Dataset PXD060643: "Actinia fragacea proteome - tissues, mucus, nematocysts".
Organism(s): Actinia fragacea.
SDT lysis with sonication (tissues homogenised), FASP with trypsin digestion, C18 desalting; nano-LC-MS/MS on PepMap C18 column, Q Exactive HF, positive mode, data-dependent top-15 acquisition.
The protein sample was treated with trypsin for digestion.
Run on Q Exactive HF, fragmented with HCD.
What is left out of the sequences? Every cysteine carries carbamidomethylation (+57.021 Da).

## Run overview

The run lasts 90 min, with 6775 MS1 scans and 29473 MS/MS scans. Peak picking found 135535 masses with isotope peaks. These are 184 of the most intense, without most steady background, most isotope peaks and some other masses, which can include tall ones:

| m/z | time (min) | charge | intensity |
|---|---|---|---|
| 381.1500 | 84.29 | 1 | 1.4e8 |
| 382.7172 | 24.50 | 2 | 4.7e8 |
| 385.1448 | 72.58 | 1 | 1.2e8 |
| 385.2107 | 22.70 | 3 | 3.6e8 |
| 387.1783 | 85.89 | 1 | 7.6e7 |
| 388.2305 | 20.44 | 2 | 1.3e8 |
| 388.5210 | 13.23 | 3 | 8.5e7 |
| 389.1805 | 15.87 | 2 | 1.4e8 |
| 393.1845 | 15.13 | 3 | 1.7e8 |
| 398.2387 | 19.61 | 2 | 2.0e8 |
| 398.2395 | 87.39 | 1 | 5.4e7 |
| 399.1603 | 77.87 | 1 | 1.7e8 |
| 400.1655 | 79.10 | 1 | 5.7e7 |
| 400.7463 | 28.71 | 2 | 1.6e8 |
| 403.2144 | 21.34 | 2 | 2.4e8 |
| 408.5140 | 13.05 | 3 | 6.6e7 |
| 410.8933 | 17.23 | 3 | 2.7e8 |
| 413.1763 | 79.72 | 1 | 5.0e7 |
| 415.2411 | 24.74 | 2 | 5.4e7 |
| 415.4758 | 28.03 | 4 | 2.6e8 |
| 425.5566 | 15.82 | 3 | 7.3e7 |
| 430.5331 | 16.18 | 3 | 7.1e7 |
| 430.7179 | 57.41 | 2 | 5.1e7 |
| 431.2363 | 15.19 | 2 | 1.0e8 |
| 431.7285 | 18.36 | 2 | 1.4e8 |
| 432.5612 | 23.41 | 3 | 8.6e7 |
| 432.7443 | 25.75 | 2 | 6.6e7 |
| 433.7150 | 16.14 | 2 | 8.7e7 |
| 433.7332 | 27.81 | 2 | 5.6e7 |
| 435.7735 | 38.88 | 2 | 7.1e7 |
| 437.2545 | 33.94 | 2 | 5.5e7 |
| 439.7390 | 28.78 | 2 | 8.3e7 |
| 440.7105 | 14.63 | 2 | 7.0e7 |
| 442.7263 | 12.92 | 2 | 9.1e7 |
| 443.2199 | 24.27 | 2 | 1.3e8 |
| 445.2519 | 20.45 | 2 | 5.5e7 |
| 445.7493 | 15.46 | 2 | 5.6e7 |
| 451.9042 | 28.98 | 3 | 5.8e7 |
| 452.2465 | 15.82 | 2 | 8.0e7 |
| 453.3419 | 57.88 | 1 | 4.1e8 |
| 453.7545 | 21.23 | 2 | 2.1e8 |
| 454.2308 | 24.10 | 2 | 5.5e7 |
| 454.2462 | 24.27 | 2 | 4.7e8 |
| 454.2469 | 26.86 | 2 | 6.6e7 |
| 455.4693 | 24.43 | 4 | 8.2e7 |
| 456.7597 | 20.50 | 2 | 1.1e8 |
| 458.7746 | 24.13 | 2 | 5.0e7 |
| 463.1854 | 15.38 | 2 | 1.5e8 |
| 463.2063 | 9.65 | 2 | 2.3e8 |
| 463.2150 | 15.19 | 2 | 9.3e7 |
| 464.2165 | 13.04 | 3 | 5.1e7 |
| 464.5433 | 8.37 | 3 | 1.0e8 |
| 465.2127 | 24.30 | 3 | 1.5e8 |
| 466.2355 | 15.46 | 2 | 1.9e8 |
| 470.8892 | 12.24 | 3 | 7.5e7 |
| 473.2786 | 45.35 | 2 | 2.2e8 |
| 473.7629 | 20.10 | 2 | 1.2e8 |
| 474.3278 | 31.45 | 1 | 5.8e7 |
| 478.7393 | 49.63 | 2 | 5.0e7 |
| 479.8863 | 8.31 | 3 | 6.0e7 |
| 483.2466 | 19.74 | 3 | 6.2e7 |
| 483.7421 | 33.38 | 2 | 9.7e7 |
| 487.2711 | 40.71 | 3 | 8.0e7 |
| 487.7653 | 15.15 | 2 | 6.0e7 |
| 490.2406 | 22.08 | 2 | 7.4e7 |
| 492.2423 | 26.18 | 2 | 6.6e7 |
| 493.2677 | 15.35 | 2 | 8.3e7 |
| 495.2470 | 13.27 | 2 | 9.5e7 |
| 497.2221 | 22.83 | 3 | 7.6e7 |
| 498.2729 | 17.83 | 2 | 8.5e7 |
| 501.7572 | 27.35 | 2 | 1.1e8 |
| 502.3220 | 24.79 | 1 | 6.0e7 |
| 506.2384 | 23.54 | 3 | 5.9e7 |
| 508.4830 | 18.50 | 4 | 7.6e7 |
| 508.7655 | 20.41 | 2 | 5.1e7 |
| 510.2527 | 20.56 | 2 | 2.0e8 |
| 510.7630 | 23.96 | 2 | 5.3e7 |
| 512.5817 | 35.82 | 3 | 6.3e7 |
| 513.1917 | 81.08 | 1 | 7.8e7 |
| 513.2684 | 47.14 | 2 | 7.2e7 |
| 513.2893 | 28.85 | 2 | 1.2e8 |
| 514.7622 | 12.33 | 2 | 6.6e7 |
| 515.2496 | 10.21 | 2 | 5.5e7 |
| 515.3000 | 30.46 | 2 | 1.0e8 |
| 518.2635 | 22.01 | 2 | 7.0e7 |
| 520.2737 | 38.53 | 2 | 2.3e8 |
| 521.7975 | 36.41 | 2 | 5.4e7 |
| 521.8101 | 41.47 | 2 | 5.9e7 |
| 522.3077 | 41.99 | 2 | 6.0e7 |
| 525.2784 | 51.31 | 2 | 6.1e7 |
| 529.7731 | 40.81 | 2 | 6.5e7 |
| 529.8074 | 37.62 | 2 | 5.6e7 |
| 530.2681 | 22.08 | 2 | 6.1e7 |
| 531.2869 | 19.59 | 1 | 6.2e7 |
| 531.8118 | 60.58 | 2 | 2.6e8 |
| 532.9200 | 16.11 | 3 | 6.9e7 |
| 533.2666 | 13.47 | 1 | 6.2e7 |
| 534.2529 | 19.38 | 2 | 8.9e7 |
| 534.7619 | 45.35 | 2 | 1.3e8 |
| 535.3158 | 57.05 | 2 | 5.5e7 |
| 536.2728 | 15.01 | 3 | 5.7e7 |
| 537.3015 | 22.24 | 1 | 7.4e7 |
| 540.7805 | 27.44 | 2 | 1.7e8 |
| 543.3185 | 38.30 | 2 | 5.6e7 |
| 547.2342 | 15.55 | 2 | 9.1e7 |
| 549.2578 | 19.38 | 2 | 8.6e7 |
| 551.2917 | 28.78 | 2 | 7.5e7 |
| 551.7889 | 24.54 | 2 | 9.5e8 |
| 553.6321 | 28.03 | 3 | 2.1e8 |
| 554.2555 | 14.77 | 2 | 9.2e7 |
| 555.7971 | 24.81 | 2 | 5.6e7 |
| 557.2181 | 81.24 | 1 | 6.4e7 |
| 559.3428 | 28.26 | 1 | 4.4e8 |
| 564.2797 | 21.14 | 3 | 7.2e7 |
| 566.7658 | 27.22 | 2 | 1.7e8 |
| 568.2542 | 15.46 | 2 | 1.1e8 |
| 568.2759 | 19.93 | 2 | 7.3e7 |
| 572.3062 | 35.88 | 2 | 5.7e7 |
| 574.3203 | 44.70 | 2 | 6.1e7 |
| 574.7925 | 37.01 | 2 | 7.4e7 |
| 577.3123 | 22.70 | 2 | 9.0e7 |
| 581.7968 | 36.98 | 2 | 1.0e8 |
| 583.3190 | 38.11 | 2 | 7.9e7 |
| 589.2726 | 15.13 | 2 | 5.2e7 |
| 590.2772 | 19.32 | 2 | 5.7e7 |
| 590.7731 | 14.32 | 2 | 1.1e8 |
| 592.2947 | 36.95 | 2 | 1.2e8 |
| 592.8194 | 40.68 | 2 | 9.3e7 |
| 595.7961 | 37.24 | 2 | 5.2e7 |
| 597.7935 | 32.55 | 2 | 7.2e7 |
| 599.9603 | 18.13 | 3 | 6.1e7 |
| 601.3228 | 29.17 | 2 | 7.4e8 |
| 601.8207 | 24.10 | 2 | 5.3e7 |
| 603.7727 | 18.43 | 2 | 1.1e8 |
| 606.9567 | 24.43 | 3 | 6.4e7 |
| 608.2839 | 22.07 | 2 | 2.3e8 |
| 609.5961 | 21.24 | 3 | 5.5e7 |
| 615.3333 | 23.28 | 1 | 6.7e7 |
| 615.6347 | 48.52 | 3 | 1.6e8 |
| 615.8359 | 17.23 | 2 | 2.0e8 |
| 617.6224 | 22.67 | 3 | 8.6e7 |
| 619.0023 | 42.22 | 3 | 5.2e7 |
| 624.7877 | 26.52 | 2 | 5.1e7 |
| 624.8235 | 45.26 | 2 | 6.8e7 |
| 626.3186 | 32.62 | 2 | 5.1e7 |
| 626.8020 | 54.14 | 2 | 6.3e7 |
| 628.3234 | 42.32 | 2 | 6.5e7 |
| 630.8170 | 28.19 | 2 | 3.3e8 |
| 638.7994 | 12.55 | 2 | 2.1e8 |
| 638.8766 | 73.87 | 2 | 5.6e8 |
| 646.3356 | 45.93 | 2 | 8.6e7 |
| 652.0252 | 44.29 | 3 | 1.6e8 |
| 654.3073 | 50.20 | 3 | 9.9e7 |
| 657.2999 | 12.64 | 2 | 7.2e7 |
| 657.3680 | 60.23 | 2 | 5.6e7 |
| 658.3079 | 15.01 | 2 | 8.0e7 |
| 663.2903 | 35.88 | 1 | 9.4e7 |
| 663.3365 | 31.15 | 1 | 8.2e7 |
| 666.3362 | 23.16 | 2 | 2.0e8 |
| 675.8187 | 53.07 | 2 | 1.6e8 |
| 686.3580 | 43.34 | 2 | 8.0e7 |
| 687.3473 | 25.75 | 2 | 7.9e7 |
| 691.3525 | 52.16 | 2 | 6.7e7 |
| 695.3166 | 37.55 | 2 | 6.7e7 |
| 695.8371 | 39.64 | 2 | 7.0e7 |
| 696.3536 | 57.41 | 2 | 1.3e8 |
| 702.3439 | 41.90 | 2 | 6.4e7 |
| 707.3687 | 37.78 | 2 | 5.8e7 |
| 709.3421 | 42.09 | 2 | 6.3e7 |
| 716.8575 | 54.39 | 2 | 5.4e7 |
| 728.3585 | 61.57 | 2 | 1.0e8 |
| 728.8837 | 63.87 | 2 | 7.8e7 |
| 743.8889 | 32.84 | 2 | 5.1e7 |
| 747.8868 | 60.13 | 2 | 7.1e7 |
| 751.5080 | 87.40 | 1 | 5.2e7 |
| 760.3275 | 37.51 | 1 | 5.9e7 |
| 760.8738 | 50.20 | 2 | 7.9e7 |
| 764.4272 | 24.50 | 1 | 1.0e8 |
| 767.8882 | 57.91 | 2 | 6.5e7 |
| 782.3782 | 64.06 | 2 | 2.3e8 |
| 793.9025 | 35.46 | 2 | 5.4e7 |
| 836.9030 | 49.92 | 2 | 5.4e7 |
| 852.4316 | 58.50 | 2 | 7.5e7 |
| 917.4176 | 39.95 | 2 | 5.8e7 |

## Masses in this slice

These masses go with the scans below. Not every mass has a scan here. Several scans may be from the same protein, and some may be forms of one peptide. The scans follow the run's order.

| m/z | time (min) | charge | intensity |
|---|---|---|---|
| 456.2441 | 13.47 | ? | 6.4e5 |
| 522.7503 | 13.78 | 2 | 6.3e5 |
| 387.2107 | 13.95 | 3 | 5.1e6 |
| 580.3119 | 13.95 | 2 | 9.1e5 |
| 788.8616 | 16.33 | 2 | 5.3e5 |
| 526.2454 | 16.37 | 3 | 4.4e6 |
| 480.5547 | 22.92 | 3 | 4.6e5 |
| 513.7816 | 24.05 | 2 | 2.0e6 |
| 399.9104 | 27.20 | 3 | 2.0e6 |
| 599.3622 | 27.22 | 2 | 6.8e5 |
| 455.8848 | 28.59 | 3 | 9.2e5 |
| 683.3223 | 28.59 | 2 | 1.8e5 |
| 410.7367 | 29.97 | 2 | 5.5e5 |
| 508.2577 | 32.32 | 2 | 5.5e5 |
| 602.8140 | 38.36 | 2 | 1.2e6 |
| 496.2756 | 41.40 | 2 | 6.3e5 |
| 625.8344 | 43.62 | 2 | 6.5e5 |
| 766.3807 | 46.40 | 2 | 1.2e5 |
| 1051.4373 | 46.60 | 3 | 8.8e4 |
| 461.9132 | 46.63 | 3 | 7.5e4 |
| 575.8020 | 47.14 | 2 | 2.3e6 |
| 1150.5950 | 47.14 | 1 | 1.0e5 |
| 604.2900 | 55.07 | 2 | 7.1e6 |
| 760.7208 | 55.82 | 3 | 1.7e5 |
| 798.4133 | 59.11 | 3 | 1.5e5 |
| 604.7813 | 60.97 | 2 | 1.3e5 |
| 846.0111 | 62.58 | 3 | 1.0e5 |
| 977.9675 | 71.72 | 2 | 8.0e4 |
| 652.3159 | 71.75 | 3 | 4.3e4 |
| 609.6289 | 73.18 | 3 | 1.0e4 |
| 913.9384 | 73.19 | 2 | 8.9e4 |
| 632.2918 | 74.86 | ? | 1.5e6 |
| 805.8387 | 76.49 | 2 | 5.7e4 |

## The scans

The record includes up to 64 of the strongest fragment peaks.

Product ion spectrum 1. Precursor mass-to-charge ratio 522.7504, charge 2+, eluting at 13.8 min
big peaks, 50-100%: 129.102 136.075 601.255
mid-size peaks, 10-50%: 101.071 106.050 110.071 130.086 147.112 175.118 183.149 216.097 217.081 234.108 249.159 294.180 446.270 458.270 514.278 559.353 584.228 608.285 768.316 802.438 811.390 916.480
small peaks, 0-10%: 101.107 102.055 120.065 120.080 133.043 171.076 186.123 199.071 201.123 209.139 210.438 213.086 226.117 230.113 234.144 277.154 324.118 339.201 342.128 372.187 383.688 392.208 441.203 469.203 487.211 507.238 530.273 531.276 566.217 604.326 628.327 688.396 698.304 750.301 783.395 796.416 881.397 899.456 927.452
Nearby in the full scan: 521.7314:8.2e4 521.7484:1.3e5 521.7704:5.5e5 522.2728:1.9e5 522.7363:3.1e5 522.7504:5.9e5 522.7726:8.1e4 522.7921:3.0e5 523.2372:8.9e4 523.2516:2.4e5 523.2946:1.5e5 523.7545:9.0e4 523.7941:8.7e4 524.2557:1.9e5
Candidate: KQDDNPIQS 99%
Protein: Uncharacterized protein LOC116293536 (LOC116293536, A0A6P8HW66, Actinia tenebrosa)
Ion assignments: 101.071: Q immonium; 101.107: a1; 106.050: y1; 216.097: y2-18; 217.081: y2-17; 234.108: y2; 339.201: PIQ internal; 372.187: b3; 469.203: b4-18; 487.211: b4; 584.228: b5-17; 601.255: b5; 698.304: b6; 783.395: a7; 811.390: b7

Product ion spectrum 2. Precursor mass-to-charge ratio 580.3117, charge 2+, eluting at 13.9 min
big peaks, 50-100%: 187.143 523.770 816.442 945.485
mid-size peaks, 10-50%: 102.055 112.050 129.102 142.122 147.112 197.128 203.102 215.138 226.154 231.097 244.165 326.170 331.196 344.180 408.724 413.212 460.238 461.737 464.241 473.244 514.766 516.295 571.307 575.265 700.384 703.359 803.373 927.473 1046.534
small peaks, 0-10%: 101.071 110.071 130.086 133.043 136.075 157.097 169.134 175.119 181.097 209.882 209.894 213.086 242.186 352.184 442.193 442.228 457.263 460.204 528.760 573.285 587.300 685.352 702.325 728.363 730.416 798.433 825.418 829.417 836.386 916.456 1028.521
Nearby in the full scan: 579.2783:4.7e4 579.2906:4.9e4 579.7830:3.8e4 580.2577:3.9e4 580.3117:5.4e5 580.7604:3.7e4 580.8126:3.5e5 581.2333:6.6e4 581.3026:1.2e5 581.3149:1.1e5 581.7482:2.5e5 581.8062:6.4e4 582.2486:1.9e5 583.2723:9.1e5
Candidate: ITELKDESPK 99%
Protein: Uncharacterized protein LOC116293536 (LOC116293536, A0A6P8HW66, Actinia tenebrosa)
Ion assignments: 102.055: E immonium; 129.102: y1-18; 130.086: y1-17; 147.112: y1; 187.143: a2; 197.128: b2-18; 203.102: TE-28 internal; 213.086: TE-18 internal; 215.138: b2; 226.154: y2-18; 231.097: TE internal; 242.186: LK internal; 244.165: y2; 326.170: b3-18; 331.196: y3; 344.180: b3; 352.184: y6^2+; 408.724: y7^2+; 442.228: y4-18; 457.263: b4; 460.204: KDES internal; 460.238: y4; 464.241: y8-18^2+; 473.244: y8^2+; 514.766: y9-18^2+; 523.770: y9^2+; 571.307: parent-18^2+; 575.265: y5; 685.352: y6-18; 700.384: b6; 703.359: y6; 798.433: y7-18; 816.442: y7; 916.456: b8; 927.473: y8-18; 945.485: y8; 1028.521: y9-18; 1046.534: y9

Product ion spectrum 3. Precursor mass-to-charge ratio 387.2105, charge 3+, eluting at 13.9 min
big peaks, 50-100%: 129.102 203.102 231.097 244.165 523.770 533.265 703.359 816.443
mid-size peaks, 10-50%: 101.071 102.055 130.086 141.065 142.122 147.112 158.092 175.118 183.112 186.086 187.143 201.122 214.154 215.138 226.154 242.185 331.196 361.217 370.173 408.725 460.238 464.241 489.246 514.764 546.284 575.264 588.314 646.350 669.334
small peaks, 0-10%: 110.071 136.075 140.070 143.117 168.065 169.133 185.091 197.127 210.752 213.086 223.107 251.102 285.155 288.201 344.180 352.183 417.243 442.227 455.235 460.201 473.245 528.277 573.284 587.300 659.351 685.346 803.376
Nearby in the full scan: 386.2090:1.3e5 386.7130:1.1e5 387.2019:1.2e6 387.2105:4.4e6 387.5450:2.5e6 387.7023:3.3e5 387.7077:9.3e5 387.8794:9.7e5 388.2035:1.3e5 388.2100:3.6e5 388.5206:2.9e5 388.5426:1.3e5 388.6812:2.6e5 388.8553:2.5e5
The same neutral mass as scan 2, at another charge and at about the same time. Recurring here: scan 2's y4, y5, y6, y6^2+, y7, y7^2+, y8^2+ and y9^2+.
Candidate: ITELKDESPK 99%
Protein: Uncharacterized protein LOC116293536 (LOC116293536, A0A6P8HW66, Actinia tenebrosa)
Ion assignments: 102.055: E immonium; 129.102: y1-18; 130.086: y1-17; 147.112: y1; 185.091: SP internal; 187.143: a2; 197.127: b2-18; 203.102: TE-28 internal; 213.086: TE-18 internal; 215.138: b2; 226.154: y2-18; 231.097: TE internal; 242.185: LK internal; 244.165: y2; 331.196: y3; 344.180: b3; 352.183: y6^2+; 408.725: y7^2+; 442.227: y4-18; 460.201: KDES internal; 460.238: y4; 464.241: y8-18^2+; 473.245: y8^2+; 514.764: y9-18^2+; 523.770: y9^2+; 575.264: y5; 685.346: y6-18; 703.359: y6; 816.443: y7

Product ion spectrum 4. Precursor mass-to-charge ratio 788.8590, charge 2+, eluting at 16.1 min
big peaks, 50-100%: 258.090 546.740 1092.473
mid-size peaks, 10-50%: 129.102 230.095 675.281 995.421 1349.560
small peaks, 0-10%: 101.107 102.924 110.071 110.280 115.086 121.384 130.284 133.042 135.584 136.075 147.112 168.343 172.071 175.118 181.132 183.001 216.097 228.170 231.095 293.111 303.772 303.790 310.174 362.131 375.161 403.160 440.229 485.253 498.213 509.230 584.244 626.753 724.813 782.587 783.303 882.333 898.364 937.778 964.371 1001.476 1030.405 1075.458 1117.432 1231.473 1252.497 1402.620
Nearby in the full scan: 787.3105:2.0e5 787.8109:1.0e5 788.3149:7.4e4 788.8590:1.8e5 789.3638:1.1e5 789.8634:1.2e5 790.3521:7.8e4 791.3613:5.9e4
Candidate: KVPCPPGQECNYK 90%
Protein: Uncharacterized protein LOC116293536 (LOC116293536, A0A6P8HW66, Actinia tenebrosa)
Ion assignments: 101.107: a1; 129.102: y1-18; 133.042: C(cam) immonium; 136.075: Y immonium; 147.112: y1; 228.170: b2; 230.095: PC-28 internal; 231.095: PC-28 internal 13C; 258.090: PC internal; 310.174: y2; 485.253: b4; 498.213: y8^2+; 509.230: PPGQE internal; 546.740: y9^2+; 584.244: y4; 626.753: y10^2+; 675.281: y11^2+; 724.813: y12^2+; 898.364: y7; 995.421: y8; 1092.473: y9; 1252.497: y10; 1349.560: y11

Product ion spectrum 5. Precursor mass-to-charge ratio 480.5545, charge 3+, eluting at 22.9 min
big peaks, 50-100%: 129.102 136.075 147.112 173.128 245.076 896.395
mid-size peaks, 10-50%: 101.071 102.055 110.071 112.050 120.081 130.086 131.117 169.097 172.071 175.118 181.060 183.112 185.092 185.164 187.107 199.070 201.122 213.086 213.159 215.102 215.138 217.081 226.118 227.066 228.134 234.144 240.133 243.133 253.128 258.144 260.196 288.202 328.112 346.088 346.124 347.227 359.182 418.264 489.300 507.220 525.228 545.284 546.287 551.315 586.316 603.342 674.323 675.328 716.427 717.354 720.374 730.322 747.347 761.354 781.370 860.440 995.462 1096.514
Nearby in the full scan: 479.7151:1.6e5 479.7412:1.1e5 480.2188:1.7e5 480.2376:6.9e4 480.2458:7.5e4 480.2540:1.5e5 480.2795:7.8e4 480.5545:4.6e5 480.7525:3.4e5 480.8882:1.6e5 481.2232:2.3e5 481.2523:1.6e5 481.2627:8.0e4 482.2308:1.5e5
Candidate: VDETVDDDFKEK 99%
Protein: Epidermal growth factor receptor substrate 15-like 1 isoform X1 (LOC116308367, A0A6P8J4M2, Actinia tenebrosa)
Ion assignments: 102.055: E immonium; 120.081: F immonium; 129.102: y1-18; 130.086: y1-17; 147.112: y1; 187.107: a2; 215.102: b2; 258.144: y2-18; 328.112: DET-18 internal; 346.088: DDD internal; 346.124: DET internal; 551.315: y4; 781.370: y6; 896.395: y7; 995.462: y8; 1096.514: y9

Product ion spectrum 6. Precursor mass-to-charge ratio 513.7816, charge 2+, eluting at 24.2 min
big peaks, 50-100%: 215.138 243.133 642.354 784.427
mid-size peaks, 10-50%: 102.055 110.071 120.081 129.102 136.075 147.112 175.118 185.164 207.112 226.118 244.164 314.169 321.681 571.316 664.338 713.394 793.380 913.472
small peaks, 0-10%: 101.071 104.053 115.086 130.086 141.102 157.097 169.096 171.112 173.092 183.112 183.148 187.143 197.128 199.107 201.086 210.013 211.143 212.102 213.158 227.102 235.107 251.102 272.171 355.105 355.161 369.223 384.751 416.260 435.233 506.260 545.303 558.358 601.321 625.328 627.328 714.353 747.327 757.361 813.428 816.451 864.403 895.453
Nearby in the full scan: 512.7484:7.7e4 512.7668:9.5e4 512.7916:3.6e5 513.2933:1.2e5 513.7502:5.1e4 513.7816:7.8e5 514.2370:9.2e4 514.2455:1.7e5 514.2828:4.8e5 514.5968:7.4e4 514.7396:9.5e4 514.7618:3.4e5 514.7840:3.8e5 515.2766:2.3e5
Candidate: IEAAPEQLR 99%
Protein: Beta-ureidopropionase (LOC116289666, A0A6P8HIQ9, Actinia tenebrosa)
Ion assignments: 101.071: Q immonium; 102.055: E immonium; 141.102: AP-28 internal; 169.096: AP internal; 173.092: EA-28 internal; 175.118: y1; 199.107: PE-28 internal; 201.086: EA internal; 215.138: a2; 227.102: PE internal; 243.133: b2; 314.169: b3; 321.681: y5^2+; 355.161: PEQ internal; 416.260: y3; 545.303: y4; 625.328: y5-17; 642.354: y5; 713.394: y6; 784.427: y7; 895.453: y8-18; 913.472: y8

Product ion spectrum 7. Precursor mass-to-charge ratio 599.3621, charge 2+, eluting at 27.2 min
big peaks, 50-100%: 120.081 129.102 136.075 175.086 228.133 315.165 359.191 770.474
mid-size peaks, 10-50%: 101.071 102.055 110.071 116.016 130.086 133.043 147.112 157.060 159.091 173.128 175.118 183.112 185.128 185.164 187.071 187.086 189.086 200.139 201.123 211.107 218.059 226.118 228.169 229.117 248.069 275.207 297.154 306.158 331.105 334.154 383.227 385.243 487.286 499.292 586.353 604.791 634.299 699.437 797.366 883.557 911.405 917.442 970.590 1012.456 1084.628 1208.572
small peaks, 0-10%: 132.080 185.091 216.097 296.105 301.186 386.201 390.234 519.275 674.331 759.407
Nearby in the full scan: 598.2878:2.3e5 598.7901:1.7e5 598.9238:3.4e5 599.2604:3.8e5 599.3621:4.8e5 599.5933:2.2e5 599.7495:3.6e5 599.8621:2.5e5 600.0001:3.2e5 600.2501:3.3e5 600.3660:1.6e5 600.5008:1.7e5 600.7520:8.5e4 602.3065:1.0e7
Candidate: LNSIALVKPDK 99%
Protein: Programmed cell death protein 5 (LOC116304731, A0A6P8IWM2, Actinia tenebrosa)
Ion assignments: 129.102: y1-18; 130.086: y1-17; 147.112: y1; 200.139: a2; 211.107: b2-17; 228.133: b2; 297.154: b3-18; 315.165: b3; 359.191: y3; 385.243: SIAL internal; 386.201: NSIA internal; 487.286: y4; 586.353: y5; 699.437: y6; 770.474: y7; 883.557: y8; 970.590: y9; 1084.628: y10

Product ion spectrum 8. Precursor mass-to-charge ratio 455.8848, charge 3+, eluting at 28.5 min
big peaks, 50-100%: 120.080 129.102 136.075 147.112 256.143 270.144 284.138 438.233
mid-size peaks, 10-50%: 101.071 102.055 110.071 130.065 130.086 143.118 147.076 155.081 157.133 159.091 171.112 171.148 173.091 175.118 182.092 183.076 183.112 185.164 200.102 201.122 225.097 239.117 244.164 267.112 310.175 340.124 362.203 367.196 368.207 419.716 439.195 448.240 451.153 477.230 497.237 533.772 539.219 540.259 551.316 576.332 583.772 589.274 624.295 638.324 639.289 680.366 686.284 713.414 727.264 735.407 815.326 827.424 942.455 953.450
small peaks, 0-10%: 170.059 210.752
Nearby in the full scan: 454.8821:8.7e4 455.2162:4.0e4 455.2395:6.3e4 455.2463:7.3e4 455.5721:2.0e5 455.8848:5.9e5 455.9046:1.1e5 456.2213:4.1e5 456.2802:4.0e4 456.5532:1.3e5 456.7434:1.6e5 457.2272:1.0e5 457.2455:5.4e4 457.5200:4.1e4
Candidate: AQSHDFELAGYK 99%
Protein: Beta-ureidopropionase (LOC116289666, A0A6P8HIQ9, Actinia tenebrosa)
Ion assignments: 101.071: Q immonium; 102.055: E immonium; 110.071: H immonium; 120.080: F immonium; 129.102: y1-18; 130.086: y1-17; 136.075: Y immonium; 147.076: y2-17^2+; 147.112: y1; 182.092: b2-18; 183.076: b2-17; 200.102: b2; 310.175: y2; 340.124: SHD internal; 367.196: y3; 438.233: y4; 539.219: b5; 540.259: y9^2+; 551.316: y5; 583.772: y10^2+; 639.289: y11-17^2+; 686.284: b6; 815.326: b7; 827.424: y7; 942.455: y8

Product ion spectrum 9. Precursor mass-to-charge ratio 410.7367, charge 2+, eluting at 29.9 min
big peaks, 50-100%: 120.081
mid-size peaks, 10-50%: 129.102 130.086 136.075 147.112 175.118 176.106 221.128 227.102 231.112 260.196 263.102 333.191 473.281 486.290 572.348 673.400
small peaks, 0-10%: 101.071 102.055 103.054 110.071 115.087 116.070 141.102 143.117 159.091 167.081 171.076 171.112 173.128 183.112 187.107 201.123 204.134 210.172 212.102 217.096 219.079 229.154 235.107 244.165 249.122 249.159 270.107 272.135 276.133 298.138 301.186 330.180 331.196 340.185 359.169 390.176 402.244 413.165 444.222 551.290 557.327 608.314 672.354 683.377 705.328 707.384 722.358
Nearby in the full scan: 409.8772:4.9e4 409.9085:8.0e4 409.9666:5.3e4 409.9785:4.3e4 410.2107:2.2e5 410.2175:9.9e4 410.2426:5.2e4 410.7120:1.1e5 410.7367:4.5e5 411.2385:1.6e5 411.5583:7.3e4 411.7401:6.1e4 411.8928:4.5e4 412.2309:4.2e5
Candidate: FTVAINR 98%
Protein: Beta-ureidopropionase (LOC116289666, A0A6P8HIQ9, Actinia tenebrosa)
Ion assignments: 120.081: F immonium; 143.117: VA-28 internal; 171.112: VA internal; 173.128: TV-28 internal; 175.118: y1; 183.112: TV-18 internal; 201.123: TV internal; 221.128: a2; 231.112: b2-18; 249.122: b2; 272.135: y2-17; 330.180: b3-18; 402.244: y3; 473.281: y4; 572.348: y5; 673.400: y6

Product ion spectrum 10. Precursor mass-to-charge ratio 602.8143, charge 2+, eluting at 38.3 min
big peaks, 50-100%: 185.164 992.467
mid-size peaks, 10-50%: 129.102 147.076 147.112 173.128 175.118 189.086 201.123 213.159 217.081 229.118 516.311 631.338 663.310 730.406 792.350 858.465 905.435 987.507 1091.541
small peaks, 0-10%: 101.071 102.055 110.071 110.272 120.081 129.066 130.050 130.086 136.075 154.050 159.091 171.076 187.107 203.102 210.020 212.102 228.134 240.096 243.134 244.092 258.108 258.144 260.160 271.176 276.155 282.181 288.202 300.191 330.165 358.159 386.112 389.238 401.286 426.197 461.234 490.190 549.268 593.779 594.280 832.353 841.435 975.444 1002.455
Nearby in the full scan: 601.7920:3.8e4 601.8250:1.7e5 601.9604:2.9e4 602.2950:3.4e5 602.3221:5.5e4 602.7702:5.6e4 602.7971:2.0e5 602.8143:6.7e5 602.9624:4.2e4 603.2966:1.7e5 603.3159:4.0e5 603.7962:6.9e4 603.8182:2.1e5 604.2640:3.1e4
Candidate: IVSLENCLEK 99%
Protein: Beta-ureidopropionase (LOC116289666, A0A6P8HIQ9, Actinia tenebrosa)
Ion assignments: 102.055: E immonium; 129.102: y1-18; 130.086: y1-17; 147.112: y1; 173.128: SL-28 internal; 185.164: a2; 187.107: VS internal; 201.123: SL internal; 213.159: b2; 243.134: LE internal; 244.092: EN internal; 258.144: y2-18; 276.155: y2; 282.181: b3-18; 300.191: b3; 330.165: SLE internal; 389.238: y3; 549.268: y4; 663.310: y5; 792.350: y6; 905.435: y7; 975.444: y8-17; 992.467: y8; 1091.541: y9

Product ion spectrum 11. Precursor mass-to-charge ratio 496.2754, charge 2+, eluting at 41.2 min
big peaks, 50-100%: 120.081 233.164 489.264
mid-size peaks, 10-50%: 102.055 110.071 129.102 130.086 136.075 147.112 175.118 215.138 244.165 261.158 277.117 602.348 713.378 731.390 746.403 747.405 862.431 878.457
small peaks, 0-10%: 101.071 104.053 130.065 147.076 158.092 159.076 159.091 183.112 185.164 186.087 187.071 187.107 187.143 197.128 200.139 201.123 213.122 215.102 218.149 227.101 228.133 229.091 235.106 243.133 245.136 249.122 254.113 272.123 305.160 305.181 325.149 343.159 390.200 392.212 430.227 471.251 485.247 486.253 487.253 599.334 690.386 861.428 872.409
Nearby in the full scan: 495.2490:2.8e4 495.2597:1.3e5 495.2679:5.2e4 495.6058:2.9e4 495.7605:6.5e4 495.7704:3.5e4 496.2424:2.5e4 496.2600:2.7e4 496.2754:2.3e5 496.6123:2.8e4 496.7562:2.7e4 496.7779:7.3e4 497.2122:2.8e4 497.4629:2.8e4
Candidate: LFELPSSAK 99%
Protein: Adseverin-like (LOC116296709, A0A6P8I6H3, Actinia tenebrosa)
Ion assignments: 102.055: E immonium; 120.081: F immonium; 129.102: y1-18; 130.086: y1-17; 147.112: y1; 159.076: SA internal; 200.139: y2-18; 201.123: y2-17; 215.138: EL-28 internal; 218.149: y2; 233.164: a2; 243.133: EL internal; 245.136: y5^2+; 249.122: FE-28 internal; 254.113: PSS-18 internal; 261.158: b2; 272.123: PSS internal; 277.117: FE internal; 305.181: y3; 343.159: PSSA internal; 390.200: b3; 392.212: y4; 471.251: y5-18; 487.253: FELP internal; 489.264: y5; 602.348: y6; 713.378: y7-18; 731.390: y7; 861.428: y8-17; 878.457: y8

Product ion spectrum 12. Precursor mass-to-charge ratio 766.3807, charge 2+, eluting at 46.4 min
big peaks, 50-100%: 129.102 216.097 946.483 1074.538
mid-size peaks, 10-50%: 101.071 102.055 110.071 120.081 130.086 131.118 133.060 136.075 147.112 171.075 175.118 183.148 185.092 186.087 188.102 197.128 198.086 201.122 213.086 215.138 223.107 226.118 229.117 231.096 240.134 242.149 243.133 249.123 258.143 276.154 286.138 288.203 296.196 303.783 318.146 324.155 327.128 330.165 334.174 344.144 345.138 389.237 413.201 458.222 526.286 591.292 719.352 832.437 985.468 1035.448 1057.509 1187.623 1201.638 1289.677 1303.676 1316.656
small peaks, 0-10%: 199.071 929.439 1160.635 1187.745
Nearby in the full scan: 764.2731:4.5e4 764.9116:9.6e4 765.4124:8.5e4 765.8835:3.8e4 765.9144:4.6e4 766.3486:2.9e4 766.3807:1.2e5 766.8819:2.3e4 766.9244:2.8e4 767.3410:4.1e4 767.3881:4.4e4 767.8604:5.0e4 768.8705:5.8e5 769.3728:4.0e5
Candidate: NTEIQNLQSDLEK 99%
Protein: Epidermal growth factor receptor substrate 15-like 1 isoform X1 (LOC116308367, A0A6P8J4M2, Actinia tenebrosa)
Ion assignments: 101.071: Q immonium; 102.055: E immonium; 129.102: y1-18; 130.086: y1-17; 147.112: y1; 188.102: a2; 198.086: b2-18; 199.071: b2-17; 201.122: DL-28 internal; 213.086: TE-18 internal; 215.138: EI-28 internal; 216.097: b2; 229.117: DL internal; 231.096: TE internal; 242.149: IQ internal; 243.133: EI internal; 258.143: y2-18; 276.154: y2; 327.128: b3-18; 345.138: b3; 389.237: y3; 458.222: b4; 591.292: y5; 719.352: y6; 832.437: y7; 946.483: y8; 1057.509: y9-17; 1074.538: y9; 1187.623: y10; 1316.656: y11

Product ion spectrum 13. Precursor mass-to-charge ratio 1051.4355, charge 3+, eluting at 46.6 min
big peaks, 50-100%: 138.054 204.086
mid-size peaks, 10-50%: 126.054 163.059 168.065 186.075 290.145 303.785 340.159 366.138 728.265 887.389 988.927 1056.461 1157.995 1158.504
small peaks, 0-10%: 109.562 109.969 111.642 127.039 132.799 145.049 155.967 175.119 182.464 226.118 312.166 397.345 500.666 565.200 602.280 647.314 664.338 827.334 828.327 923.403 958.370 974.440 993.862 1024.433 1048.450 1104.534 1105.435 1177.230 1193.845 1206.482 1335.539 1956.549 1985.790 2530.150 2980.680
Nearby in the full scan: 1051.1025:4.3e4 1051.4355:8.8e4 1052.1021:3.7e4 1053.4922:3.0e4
Candidate: GPNAPQVNQTFMVYCDDR, glycosylated (about 1038 Da of glycan, composition uncertain), taking the precursor as the M+2 isotope peak 90%
Protein: Uncharacterized protein LOC116293536 (LOC116293536, A0A6P8HW66, Actinia tenebrosa)
Ion assignments: 138.054: ox HexNAc fragment; 168.065: ox HexNAc-2H2O; 175.119: y1; 186.075: ox HexNAc-H2O; 204.086: ox HexNAc; 226.118: PQ internal; 290.145: y2; 312.166: a4; 340.159: b4; 366.138: ox HexHexNAc; 565.200: y4; 647.314: b7-17; 664.338: b7; 728.265: y5; 827.334: y6; 958.370: y7; 1056.461: Y0^2+; 1105.435: y8; 1157.995: Y1^2+; 1158.504: Y1^2+ 13C; 1206.482: y9

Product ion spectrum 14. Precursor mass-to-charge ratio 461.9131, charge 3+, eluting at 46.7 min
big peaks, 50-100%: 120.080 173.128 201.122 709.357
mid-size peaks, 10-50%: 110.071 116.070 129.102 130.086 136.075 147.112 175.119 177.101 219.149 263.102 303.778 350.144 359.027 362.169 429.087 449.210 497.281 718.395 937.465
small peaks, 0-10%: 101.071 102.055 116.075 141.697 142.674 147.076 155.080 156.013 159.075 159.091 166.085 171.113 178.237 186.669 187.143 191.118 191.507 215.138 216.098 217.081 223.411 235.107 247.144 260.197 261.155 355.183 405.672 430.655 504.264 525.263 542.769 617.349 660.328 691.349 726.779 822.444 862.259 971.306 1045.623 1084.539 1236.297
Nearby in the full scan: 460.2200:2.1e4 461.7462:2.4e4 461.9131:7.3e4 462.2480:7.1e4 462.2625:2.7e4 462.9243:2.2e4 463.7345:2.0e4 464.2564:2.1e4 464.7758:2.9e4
Candidate: SLVFDIPDHVNK 99%
Protein: Uncharacterized protein LOC116293536 (LOC116293536, A0A6P8HW66, Actinia tenebrosa)
Ion assignments: 110.071: H immonium; 120.080: F immonium; 129.102: y1-18; 130.086: y1-17; 147.112: y1; 173.128: a2; 201.122: b2; 219.149: VF-28 internal; 235.107: FD-28 internal; 247.144: VF internal; 261.155: y2; 263.102: FD internal; 350.144: PDH internal; 355.183: y6^2+; 362.169: VFD internal; 449.210: PDHV internal; 497.281: y4; 542.769: y9^2+; 691.349: y6-18; 709.357: y6; 822.444: y7; 937.465: y8; 1084.539: y9

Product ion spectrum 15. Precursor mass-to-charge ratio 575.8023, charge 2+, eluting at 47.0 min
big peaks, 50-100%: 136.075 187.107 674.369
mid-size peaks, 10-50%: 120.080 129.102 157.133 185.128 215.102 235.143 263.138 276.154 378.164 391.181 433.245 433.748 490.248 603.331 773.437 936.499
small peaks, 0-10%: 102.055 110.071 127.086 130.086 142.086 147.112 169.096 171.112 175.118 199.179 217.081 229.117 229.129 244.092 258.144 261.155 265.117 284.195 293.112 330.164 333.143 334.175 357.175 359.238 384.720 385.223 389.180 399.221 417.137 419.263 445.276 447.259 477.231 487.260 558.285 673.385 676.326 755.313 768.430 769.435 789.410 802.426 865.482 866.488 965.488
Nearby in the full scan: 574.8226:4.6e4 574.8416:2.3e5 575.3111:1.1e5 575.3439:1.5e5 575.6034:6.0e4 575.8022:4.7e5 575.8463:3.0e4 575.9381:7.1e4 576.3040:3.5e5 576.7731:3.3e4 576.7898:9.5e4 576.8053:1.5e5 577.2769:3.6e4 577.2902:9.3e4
Candidate: DVYVALVDEK 99%
Protein: Uncharacterized protein LOC116293536 (LOC116293536, A0A6P8HW66, Actinia tenebrosa)
Ion assignments: 102.055: E immonium; 129.102: y1-18; 130.086: y1-17; 136.075: Y immonium; 147.112: y1; 157.133: AL-28 internal; 171.112: VA internal; 185.128: AL internal; 187.107: a2; 215.102: b2; 235.143: VY-28 internal; 258.144: y2-18; 263.138: VY internal; 276.154: y2; 284.195: VAL internal; 334.175: YVA internal; 378.164: b3; 391.181: y3; 399.221: ALVD internal; 433.245: VYVA internal; 447.259: YVAL internal; 477.231: b4; 490.248: y4; 603.331: y5; 674.369: y6; 773.437: y7; 936.499: y8

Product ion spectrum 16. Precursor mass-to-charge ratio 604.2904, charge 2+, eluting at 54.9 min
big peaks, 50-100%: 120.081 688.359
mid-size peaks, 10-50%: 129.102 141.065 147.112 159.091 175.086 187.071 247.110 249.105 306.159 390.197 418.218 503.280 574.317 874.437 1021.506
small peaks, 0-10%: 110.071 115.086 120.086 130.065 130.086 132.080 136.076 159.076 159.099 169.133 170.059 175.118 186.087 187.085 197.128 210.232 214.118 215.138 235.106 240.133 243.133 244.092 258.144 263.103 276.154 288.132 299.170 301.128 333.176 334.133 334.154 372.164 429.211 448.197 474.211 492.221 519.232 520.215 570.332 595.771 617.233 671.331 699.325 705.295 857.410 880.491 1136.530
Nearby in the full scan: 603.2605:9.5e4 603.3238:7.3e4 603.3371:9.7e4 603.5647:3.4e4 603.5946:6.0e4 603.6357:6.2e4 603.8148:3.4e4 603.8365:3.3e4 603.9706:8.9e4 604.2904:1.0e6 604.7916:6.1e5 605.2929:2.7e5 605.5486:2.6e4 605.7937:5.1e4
Candidate: ADFWNALGGEK 99%
Protein: Adseverin-like (LOC116296709, A0A6P8I6H3, Actinia tenebrosa)
Ion assignments: 120.081: F immonium; 129.102: y1-18; 130.086: y1-17; 147.112: y1; 159.076: a2; 159.091: W immonium; 186.087: NA internal; 187.071: b2; 235.106: DF-28 internal; 244.092: GGE internal; 258.144: y2-18; 263.103: DF internal; 276.154: y2; 299.170: NAL internal; 301.128: WN internal; 306.159: FW-28 internal; 333.176: y3; 334.154: FW internal; 372.164: WNA internal; 390.197: y4; 429.211: y8-17^2+; 448.197: FWN internal; 492.221: a4; 503.280: y5; 519.232: FWNA internal; 520.215: b4; 574.317: y6; 595.771: parent-17^2+; 617.233: b5-17; 671.331: y7-17; 688.359: y7; 705.295: b6; 874.437: y8; 1021.506: y9; 1136.530: y10

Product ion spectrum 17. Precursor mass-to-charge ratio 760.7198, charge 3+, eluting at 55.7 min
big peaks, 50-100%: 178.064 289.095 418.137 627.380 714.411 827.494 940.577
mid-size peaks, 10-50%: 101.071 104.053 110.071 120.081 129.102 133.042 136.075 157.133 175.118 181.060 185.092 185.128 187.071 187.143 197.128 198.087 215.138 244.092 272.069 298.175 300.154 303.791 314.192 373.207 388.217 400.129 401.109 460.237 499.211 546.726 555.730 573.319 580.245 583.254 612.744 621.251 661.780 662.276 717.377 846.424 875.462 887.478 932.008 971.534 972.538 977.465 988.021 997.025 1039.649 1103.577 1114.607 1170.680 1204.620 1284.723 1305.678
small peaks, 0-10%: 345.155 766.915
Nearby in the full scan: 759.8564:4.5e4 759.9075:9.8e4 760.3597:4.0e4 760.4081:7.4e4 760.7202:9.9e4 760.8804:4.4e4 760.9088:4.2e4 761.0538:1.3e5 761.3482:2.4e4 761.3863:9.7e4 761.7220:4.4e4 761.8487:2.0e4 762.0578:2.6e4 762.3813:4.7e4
Candidate: CQELAEQHNMVIISPILER 99%
Protein: Beta-ureidopropionase (LOC116289666, A0A6P8HIQ9, Actinia tenebrosa)
Ion assignments: 101.071: Q immonium; 104.053: M immonium; 110.071: H immonium; 133.042: a1; 157.133: LA-28 internal; 175.118: y1; 185.092: SP internal; 185.128: LA internal; 272.069: b2-17; 289.095: b2; 298.175: ISP internal; 314.192: y5^2+; 345.155: NMV internal; 400.129: b3-18; 401.109: b3-17; 418.137: b3; 546.726: b9-18^2+; 555.730: b9^2+; 612.744: b10-17^2+; 621.251: b10^2+; 627.380: y5; 661.780: b11-18^2+; 662.276: b11-17^2+; 714.411: y6; 766.915: y13-17^2+; 827.494: y7; 875.462: y15^2+; 932.008: y16^2+; 940.577: y8; 988.021: y17-17^2+; 1039.649: y9; 1170.680: y10; 1284.723: y11

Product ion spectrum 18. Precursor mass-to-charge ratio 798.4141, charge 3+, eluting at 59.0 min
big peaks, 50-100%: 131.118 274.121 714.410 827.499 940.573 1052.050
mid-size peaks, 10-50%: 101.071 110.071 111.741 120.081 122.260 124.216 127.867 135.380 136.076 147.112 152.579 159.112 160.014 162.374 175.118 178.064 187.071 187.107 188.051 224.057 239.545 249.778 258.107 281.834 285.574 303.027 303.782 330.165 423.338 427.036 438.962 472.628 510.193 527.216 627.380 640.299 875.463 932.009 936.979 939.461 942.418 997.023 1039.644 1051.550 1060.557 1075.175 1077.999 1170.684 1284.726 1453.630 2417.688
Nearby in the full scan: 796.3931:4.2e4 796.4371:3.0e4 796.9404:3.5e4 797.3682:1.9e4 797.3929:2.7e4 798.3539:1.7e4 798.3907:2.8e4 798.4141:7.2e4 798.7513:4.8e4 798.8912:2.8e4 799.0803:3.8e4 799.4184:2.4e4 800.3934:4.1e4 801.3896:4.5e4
Against scan 17, this peptide measures about 113.08 Da heavier. Recurring here: that scan's y6, y7, y8, y9, y10, y11, y15^2+ and y16^2+.
Candidate: LCQELAEQHNMVIISPILER 99%
Protein: Beta-ureidopropionase (LOC116289666, A0A6P8HIQ9, Actinia tenebrosa)
Ion assignments: 101.071: Q immonium; 110.071: H immonium; 175.118: y1; 258.107: QE internal; 274.121: b2; 627.380: y5; 714.410: y6; 827.499: y7; 875.463: y15^2+; 932.009: y16^2+; 940.573: y8; 1039.644: y9; 1051.550: y18-18^2+; 1052.050: y18-17^2+; 1060.557: y18^2+; 1170.684: y10; 1284.726: y11

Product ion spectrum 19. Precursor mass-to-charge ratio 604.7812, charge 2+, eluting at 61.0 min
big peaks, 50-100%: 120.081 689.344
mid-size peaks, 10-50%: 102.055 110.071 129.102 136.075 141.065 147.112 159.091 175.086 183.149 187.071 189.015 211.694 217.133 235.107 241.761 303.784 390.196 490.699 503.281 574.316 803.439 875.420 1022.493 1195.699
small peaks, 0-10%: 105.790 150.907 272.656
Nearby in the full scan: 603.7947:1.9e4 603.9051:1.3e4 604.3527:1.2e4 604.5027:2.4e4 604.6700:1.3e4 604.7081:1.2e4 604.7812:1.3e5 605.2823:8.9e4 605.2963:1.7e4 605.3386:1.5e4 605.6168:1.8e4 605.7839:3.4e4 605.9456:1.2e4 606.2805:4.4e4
Compared with scan 16, this peptide measures about 0.98 Da heavier. Recurring here: that scan's b2, y1, y4, y5 and y6. Moved by the same mass: scan 16's y7 to 689.344, y8 to 875.420, y9 to 1022.493.
Candidate: ADFWN[Deamidated]ALGGEK 99%
Protein: Adseverin-like (LOC116296709, A0A6P8I6H3, Actinia tenebrosa)
Ion assignments: 102.055: E immonium; 120.081: F immonium; 129.102: y1-18; 147.112: y1; 159.091: W immonium; 187.071: b2; 390.196: y4; 503.281: y5; 574.316: y6; 689.344: y7; 875.420: y8; 1022.493: y9

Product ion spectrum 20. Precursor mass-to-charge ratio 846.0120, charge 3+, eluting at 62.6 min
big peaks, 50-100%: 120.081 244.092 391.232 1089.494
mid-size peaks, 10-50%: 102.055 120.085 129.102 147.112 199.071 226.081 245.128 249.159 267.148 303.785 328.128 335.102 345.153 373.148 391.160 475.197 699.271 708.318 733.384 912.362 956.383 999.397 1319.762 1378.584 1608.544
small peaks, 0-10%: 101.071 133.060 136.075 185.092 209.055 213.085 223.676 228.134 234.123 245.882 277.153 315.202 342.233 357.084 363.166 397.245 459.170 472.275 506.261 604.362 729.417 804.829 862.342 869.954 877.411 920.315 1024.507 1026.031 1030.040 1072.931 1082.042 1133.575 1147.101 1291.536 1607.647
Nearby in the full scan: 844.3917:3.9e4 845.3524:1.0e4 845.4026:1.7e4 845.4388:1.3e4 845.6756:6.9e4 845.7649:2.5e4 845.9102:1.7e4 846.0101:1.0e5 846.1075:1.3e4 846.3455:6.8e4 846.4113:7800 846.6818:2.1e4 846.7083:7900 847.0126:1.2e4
Candidate: ENFFSSTDNDSSDPFHSDDPFK via the M+1 peak 99%
Protein: Epidermal growth factor receptor substrate 15-like 1 isoform X1 (LOC116308367, A0A6P8J4M2, Actinia tenebrosa)
Ion assignments: 102.055: a1; 120.081: F immonium; 129.102: y1-18; 147.112: y1; 185.092: DP-28 internal; 213.085: DP internal; 226.081: b2-18; 244.092: b2; 245.128: PF internal; 277.153: y2-17; 363.166: a3; 373.148: b3-18; 391.160: b3; 391.232: y3; 506.261: y4; 699.271: PFHSDD internal; 708.318: y6; 912.362: y16^2+; 999.397: y18^2+; 1072.931: y19^2+; 1089.494: y9; 1291.536: y11; 1378.584: y12; 1607.647: y14

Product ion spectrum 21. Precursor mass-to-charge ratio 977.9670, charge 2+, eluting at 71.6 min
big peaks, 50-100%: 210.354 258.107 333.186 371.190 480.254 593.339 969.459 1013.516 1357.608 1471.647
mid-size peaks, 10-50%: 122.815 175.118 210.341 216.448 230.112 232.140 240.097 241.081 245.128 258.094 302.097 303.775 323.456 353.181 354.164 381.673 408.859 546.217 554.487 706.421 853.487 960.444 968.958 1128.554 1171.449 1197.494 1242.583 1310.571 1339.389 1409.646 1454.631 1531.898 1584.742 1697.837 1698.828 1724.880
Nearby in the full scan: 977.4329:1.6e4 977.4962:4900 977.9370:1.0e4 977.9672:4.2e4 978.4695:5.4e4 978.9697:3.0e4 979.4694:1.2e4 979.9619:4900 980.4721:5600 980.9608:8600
Candidate: QELLNDNDCFILFTGR 99%
Protein: Adseverin-like (LOC116296709, A0A6P8I6H3, Actinia tenebrosa)
Ion assignments: 175.118: y1; 230.112: a2; 232.140: y2; 240.097: b2-18; 241.081: b2-17; 258.107: b2; 333.186: y3; 353.181: b3-18; 354.164: b3-17; 371.190: b3; 480.254: y4; 593.339: y5; 706.421: y6; 853.487: y7; 968.958: parent-18^2+; 969.459: parent-17^2+; 1013.516: y8; 1128.554: y9; 1242.583: y10; 1357.608: y11; 1454.631: y12-17; 1471.647: y12; 1584.742: y13; 1697.837: y14; 1698.828: y14 13C

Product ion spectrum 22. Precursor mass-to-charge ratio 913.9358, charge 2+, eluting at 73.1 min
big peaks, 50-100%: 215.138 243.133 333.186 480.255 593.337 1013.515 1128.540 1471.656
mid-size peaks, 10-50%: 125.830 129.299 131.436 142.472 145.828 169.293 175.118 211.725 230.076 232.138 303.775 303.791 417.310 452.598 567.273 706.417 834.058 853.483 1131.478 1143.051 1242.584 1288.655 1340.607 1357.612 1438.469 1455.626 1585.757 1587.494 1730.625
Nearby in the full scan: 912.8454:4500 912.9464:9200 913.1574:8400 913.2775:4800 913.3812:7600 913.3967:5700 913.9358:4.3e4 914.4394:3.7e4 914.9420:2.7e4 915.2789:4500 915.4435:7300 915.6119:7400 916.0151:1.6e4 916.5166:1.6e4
Compared with scan 21, this peptide measures about 128.06 Da lighter. The peaks in common include scan 21's y5, y6, y7, y8, y9, y10, y11 and y12. Shifted by that mass: that scan's b3 to 243.133 (b2 here).
Candidate: ELLNDNDCFILFTGR 99%
Protein: Adseverin-like (LOC116296709, A0A6P8I6H3, Actinia tenebrosa)
Ion assignments: 175.118: y1; 215.138: a2; 230.076: ND internal; 232.138: y2; 243.133: b2; 333.186: y3; 480.255: y4; 567.273: b5-18; 593.337: y5; 706.417: y6; 853.483: y7; 1013.515: y8; 1128.540: y9; 1242.584: y10; 1357.612: y11; 1471.656: y12

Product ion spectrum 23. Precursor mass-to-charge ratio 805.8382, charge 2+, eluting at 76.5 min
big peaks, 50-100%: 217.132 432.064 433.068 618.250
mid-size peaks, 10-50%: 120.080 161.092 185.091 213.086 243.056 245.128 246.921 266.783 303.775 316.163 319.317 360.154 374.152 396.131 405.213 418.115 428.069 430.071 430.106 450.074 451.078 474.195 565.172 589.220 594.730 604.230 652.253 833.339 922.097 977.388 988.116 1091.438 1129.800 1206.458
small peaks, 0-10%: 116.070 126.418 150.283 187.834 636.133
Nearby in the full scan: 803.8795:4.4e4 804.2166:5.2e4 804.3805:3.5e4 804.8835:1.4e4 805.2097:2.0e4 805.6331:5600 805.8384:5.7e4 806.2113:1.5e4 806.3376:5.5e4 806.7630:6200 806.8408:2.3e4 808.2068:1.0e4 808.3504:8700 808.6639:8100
Candidate: DPFGGDPFGSNDPFAA 99%
Protein: Epidermal growth factor receptor substrate 15-like 1 isoform X1 (LOC116308367, A0A6P8J4M2, Actinia tenebrosa)
Ion assignments: 120.080: F immonium; 161.092: y2; 185.091: a2; 213.086: b2; 316.163: PFA internal; 360.154: b3; 405.213: y4; 474.195: b5; 589.220: b6; 618.250: PFGSND internal; 833.339: b8; 977.388: b10; 1091.438: b11; 1206.458: b12

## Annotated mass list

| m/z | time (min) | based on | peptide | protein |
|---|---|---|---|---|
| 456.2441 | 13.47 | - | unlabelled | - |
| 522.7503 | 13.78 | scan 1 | KQDDNPIQS | Uncharacterized protein LOC116293536 (A0A6P8HW66) |
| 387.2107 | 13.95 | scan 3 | ITELKDESPK | Uncharacterized protein LOC116293536 (A0A6P8HW66) |
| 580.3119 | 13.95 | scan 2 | ITELKDESPK | Uncharacterized protein LOC116293536 (A0A6P8HW66) |
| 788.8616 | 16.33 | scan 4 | KVPCPPGQECNYK | Uncharacterized protein LOC116293536 (A0A6P8HW66) |
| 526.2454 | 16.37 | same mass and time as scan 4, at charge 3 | KVPCPPGQECNYK | Uncharacterized protein LOC116293536 (A0A6P8HW66) |
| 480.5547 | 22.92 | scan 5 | VDETVDDDFKEK | Epidermal growth factor receptor substrate 15-like 1 isoform X1 (A0A6P8J4M2) |
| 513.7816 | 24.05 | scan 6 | IEAAPEQLR | Beta-ureidopropionase (A0A6P8HIQ9) |
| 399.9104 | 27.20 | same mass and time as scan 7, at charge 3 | LNSIALVKPDK | Programmed cell death protein 5 (A0A6P8IWM2) |
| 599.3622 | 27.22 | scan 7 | LNSIALVKPDK | Programmed cell death protein 5 (A0A6P8IWM2) |
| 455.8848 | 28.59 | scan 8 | AQSHDFELAGYK | Beta-ureidopropionase (A0A6P8HIQ9) |
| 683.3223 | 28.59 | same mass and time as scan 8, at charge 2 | AQSHDFELAGYK | Beta-ureidopropionase (A0A6P8HIQ9) |
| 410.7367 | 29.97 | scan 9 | FTVAINR | Beta-ureidopropionase (A0A6P8HIQ9) |
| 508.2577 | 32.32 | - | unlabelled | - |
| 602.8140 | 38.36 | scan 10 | IVSLENCLEK | Beta-ureidopropionase (A0A6P8HIQ9) |
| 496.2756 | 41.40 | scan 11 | LFELPSSAK | Adseverin-like (A0A6P8I6H3) |
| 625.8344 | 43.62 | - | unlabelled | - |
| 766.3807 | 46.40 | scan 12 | NTEIQNLQSDLEK | Epidermal growth factor receptor substrate 15-like 1 isoform X1 (A0A6P8J4M2) |
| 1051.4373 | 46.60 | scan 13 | GPNAPQVNQTFMVYCDDR with an N-glycan of about 1038 Da, composition not settled, taking the precursor as the M+2 isotope peak | Uncharacterized protein LOC116293536 (A0A6P8HW66) |
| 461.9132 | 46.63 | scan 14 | SLVFDIPDHVNK | Uncharacterized protein LOC116293536 (A0A6P8HW66) |
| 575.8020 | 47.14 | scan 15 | DVYVALVDEK | Uncharacterized protein LOC116293536 (A0A6P8HW66) |
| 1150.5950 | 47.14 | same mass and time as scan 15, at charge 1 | DVYVALVDEK | Uncharacterized protein LOC116293536 (A0A6P8HW66) |
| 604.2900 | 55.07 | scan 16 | ADFWNALGGEK | Adseverin-like (A0A6P8I6H3) |
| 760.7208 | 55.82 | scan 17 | CQELAEQHNMVIISPILER | Beta-ureidopropionase (A0A6P8HIQ9) |
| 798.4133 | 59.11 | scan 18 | LCQELAEQHNMVIISPILER | Beta-ureidopropionase (A0A6P8HIQ9) |
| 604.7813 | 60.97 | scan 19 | ADFWN[Deamidated]ALGGEK | Adseverin-like (A0A6P8I6H3) |
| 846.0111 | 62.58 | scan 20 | ENFFSSTDNDSSDPFHSDDPFK via the M+1 peak | Epidermal growth factor receptor substrate 15-like 1 isoform X1 (A0A6P8J4M2) |
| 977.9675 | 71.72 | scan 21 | QELLNDNDCFILFTGR | Adseverin-like (A0A6P8I6H3) |
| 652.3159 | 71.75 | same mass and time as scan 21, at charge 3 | QELLNDNDCFILFTGR | Adseverin-like (A0A6P8I6H3) |
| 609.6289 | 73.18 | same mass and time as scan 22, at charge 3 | ELLNDNDCFILFTGR | Adseverin-like (A0A6P8I6H3) |
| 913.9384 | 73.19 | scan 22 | ELLNDNDCFILFTGR | Adseverin-like (A0A6P8I6H3) |
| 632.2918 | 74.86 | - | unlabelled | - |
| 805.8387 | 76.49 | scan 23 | DPFGGDPFGSNDPFAA | Epidermal growth factor receptor substrate 15-like 1 isoform X1 (A0A6P8J4M2) |

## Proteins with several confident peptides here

- Scans 1, 2, 3, 4, 13, 14 and 15: 6 peptides of Uncharacterized protein LOC116293536 (LOC116293536, A0A6P8HW66, Actinia tenebrosa). These scans cover residues 263-272, 291-299, 306-336, 401-410 and 803-814 of its 1703 residues.
- Scans 5, 12, 20 and 23: 4 peptides of Epidermal growth factor receptor substrate 15-like 1 isoform X1 (LOC116308367, A0A6P8J4M2, Actinia tenebrosa). These scans cover residues 410-422, 621-632, 648-669 and 780-795 of its 796 residues.
- Scans 6, 8, 9, 10, 17 and 18: 6 peptides of Beta-ureidopropionase (LOC116289666, A0A6P8HIQ9, Actinia tenebrosa). These scans cover residues 21-30, 62-82, 165-184 and 297-303 of its 402 residues.
- Scans 11, 16, 19, 21 and 22: 4 peptides of Adseverin-like (LOC116296709, A0A6P8I6H3, Actinia tenebrosa). These scans cover residues 235-243, 289-304 and 616-626 of its 836 residues.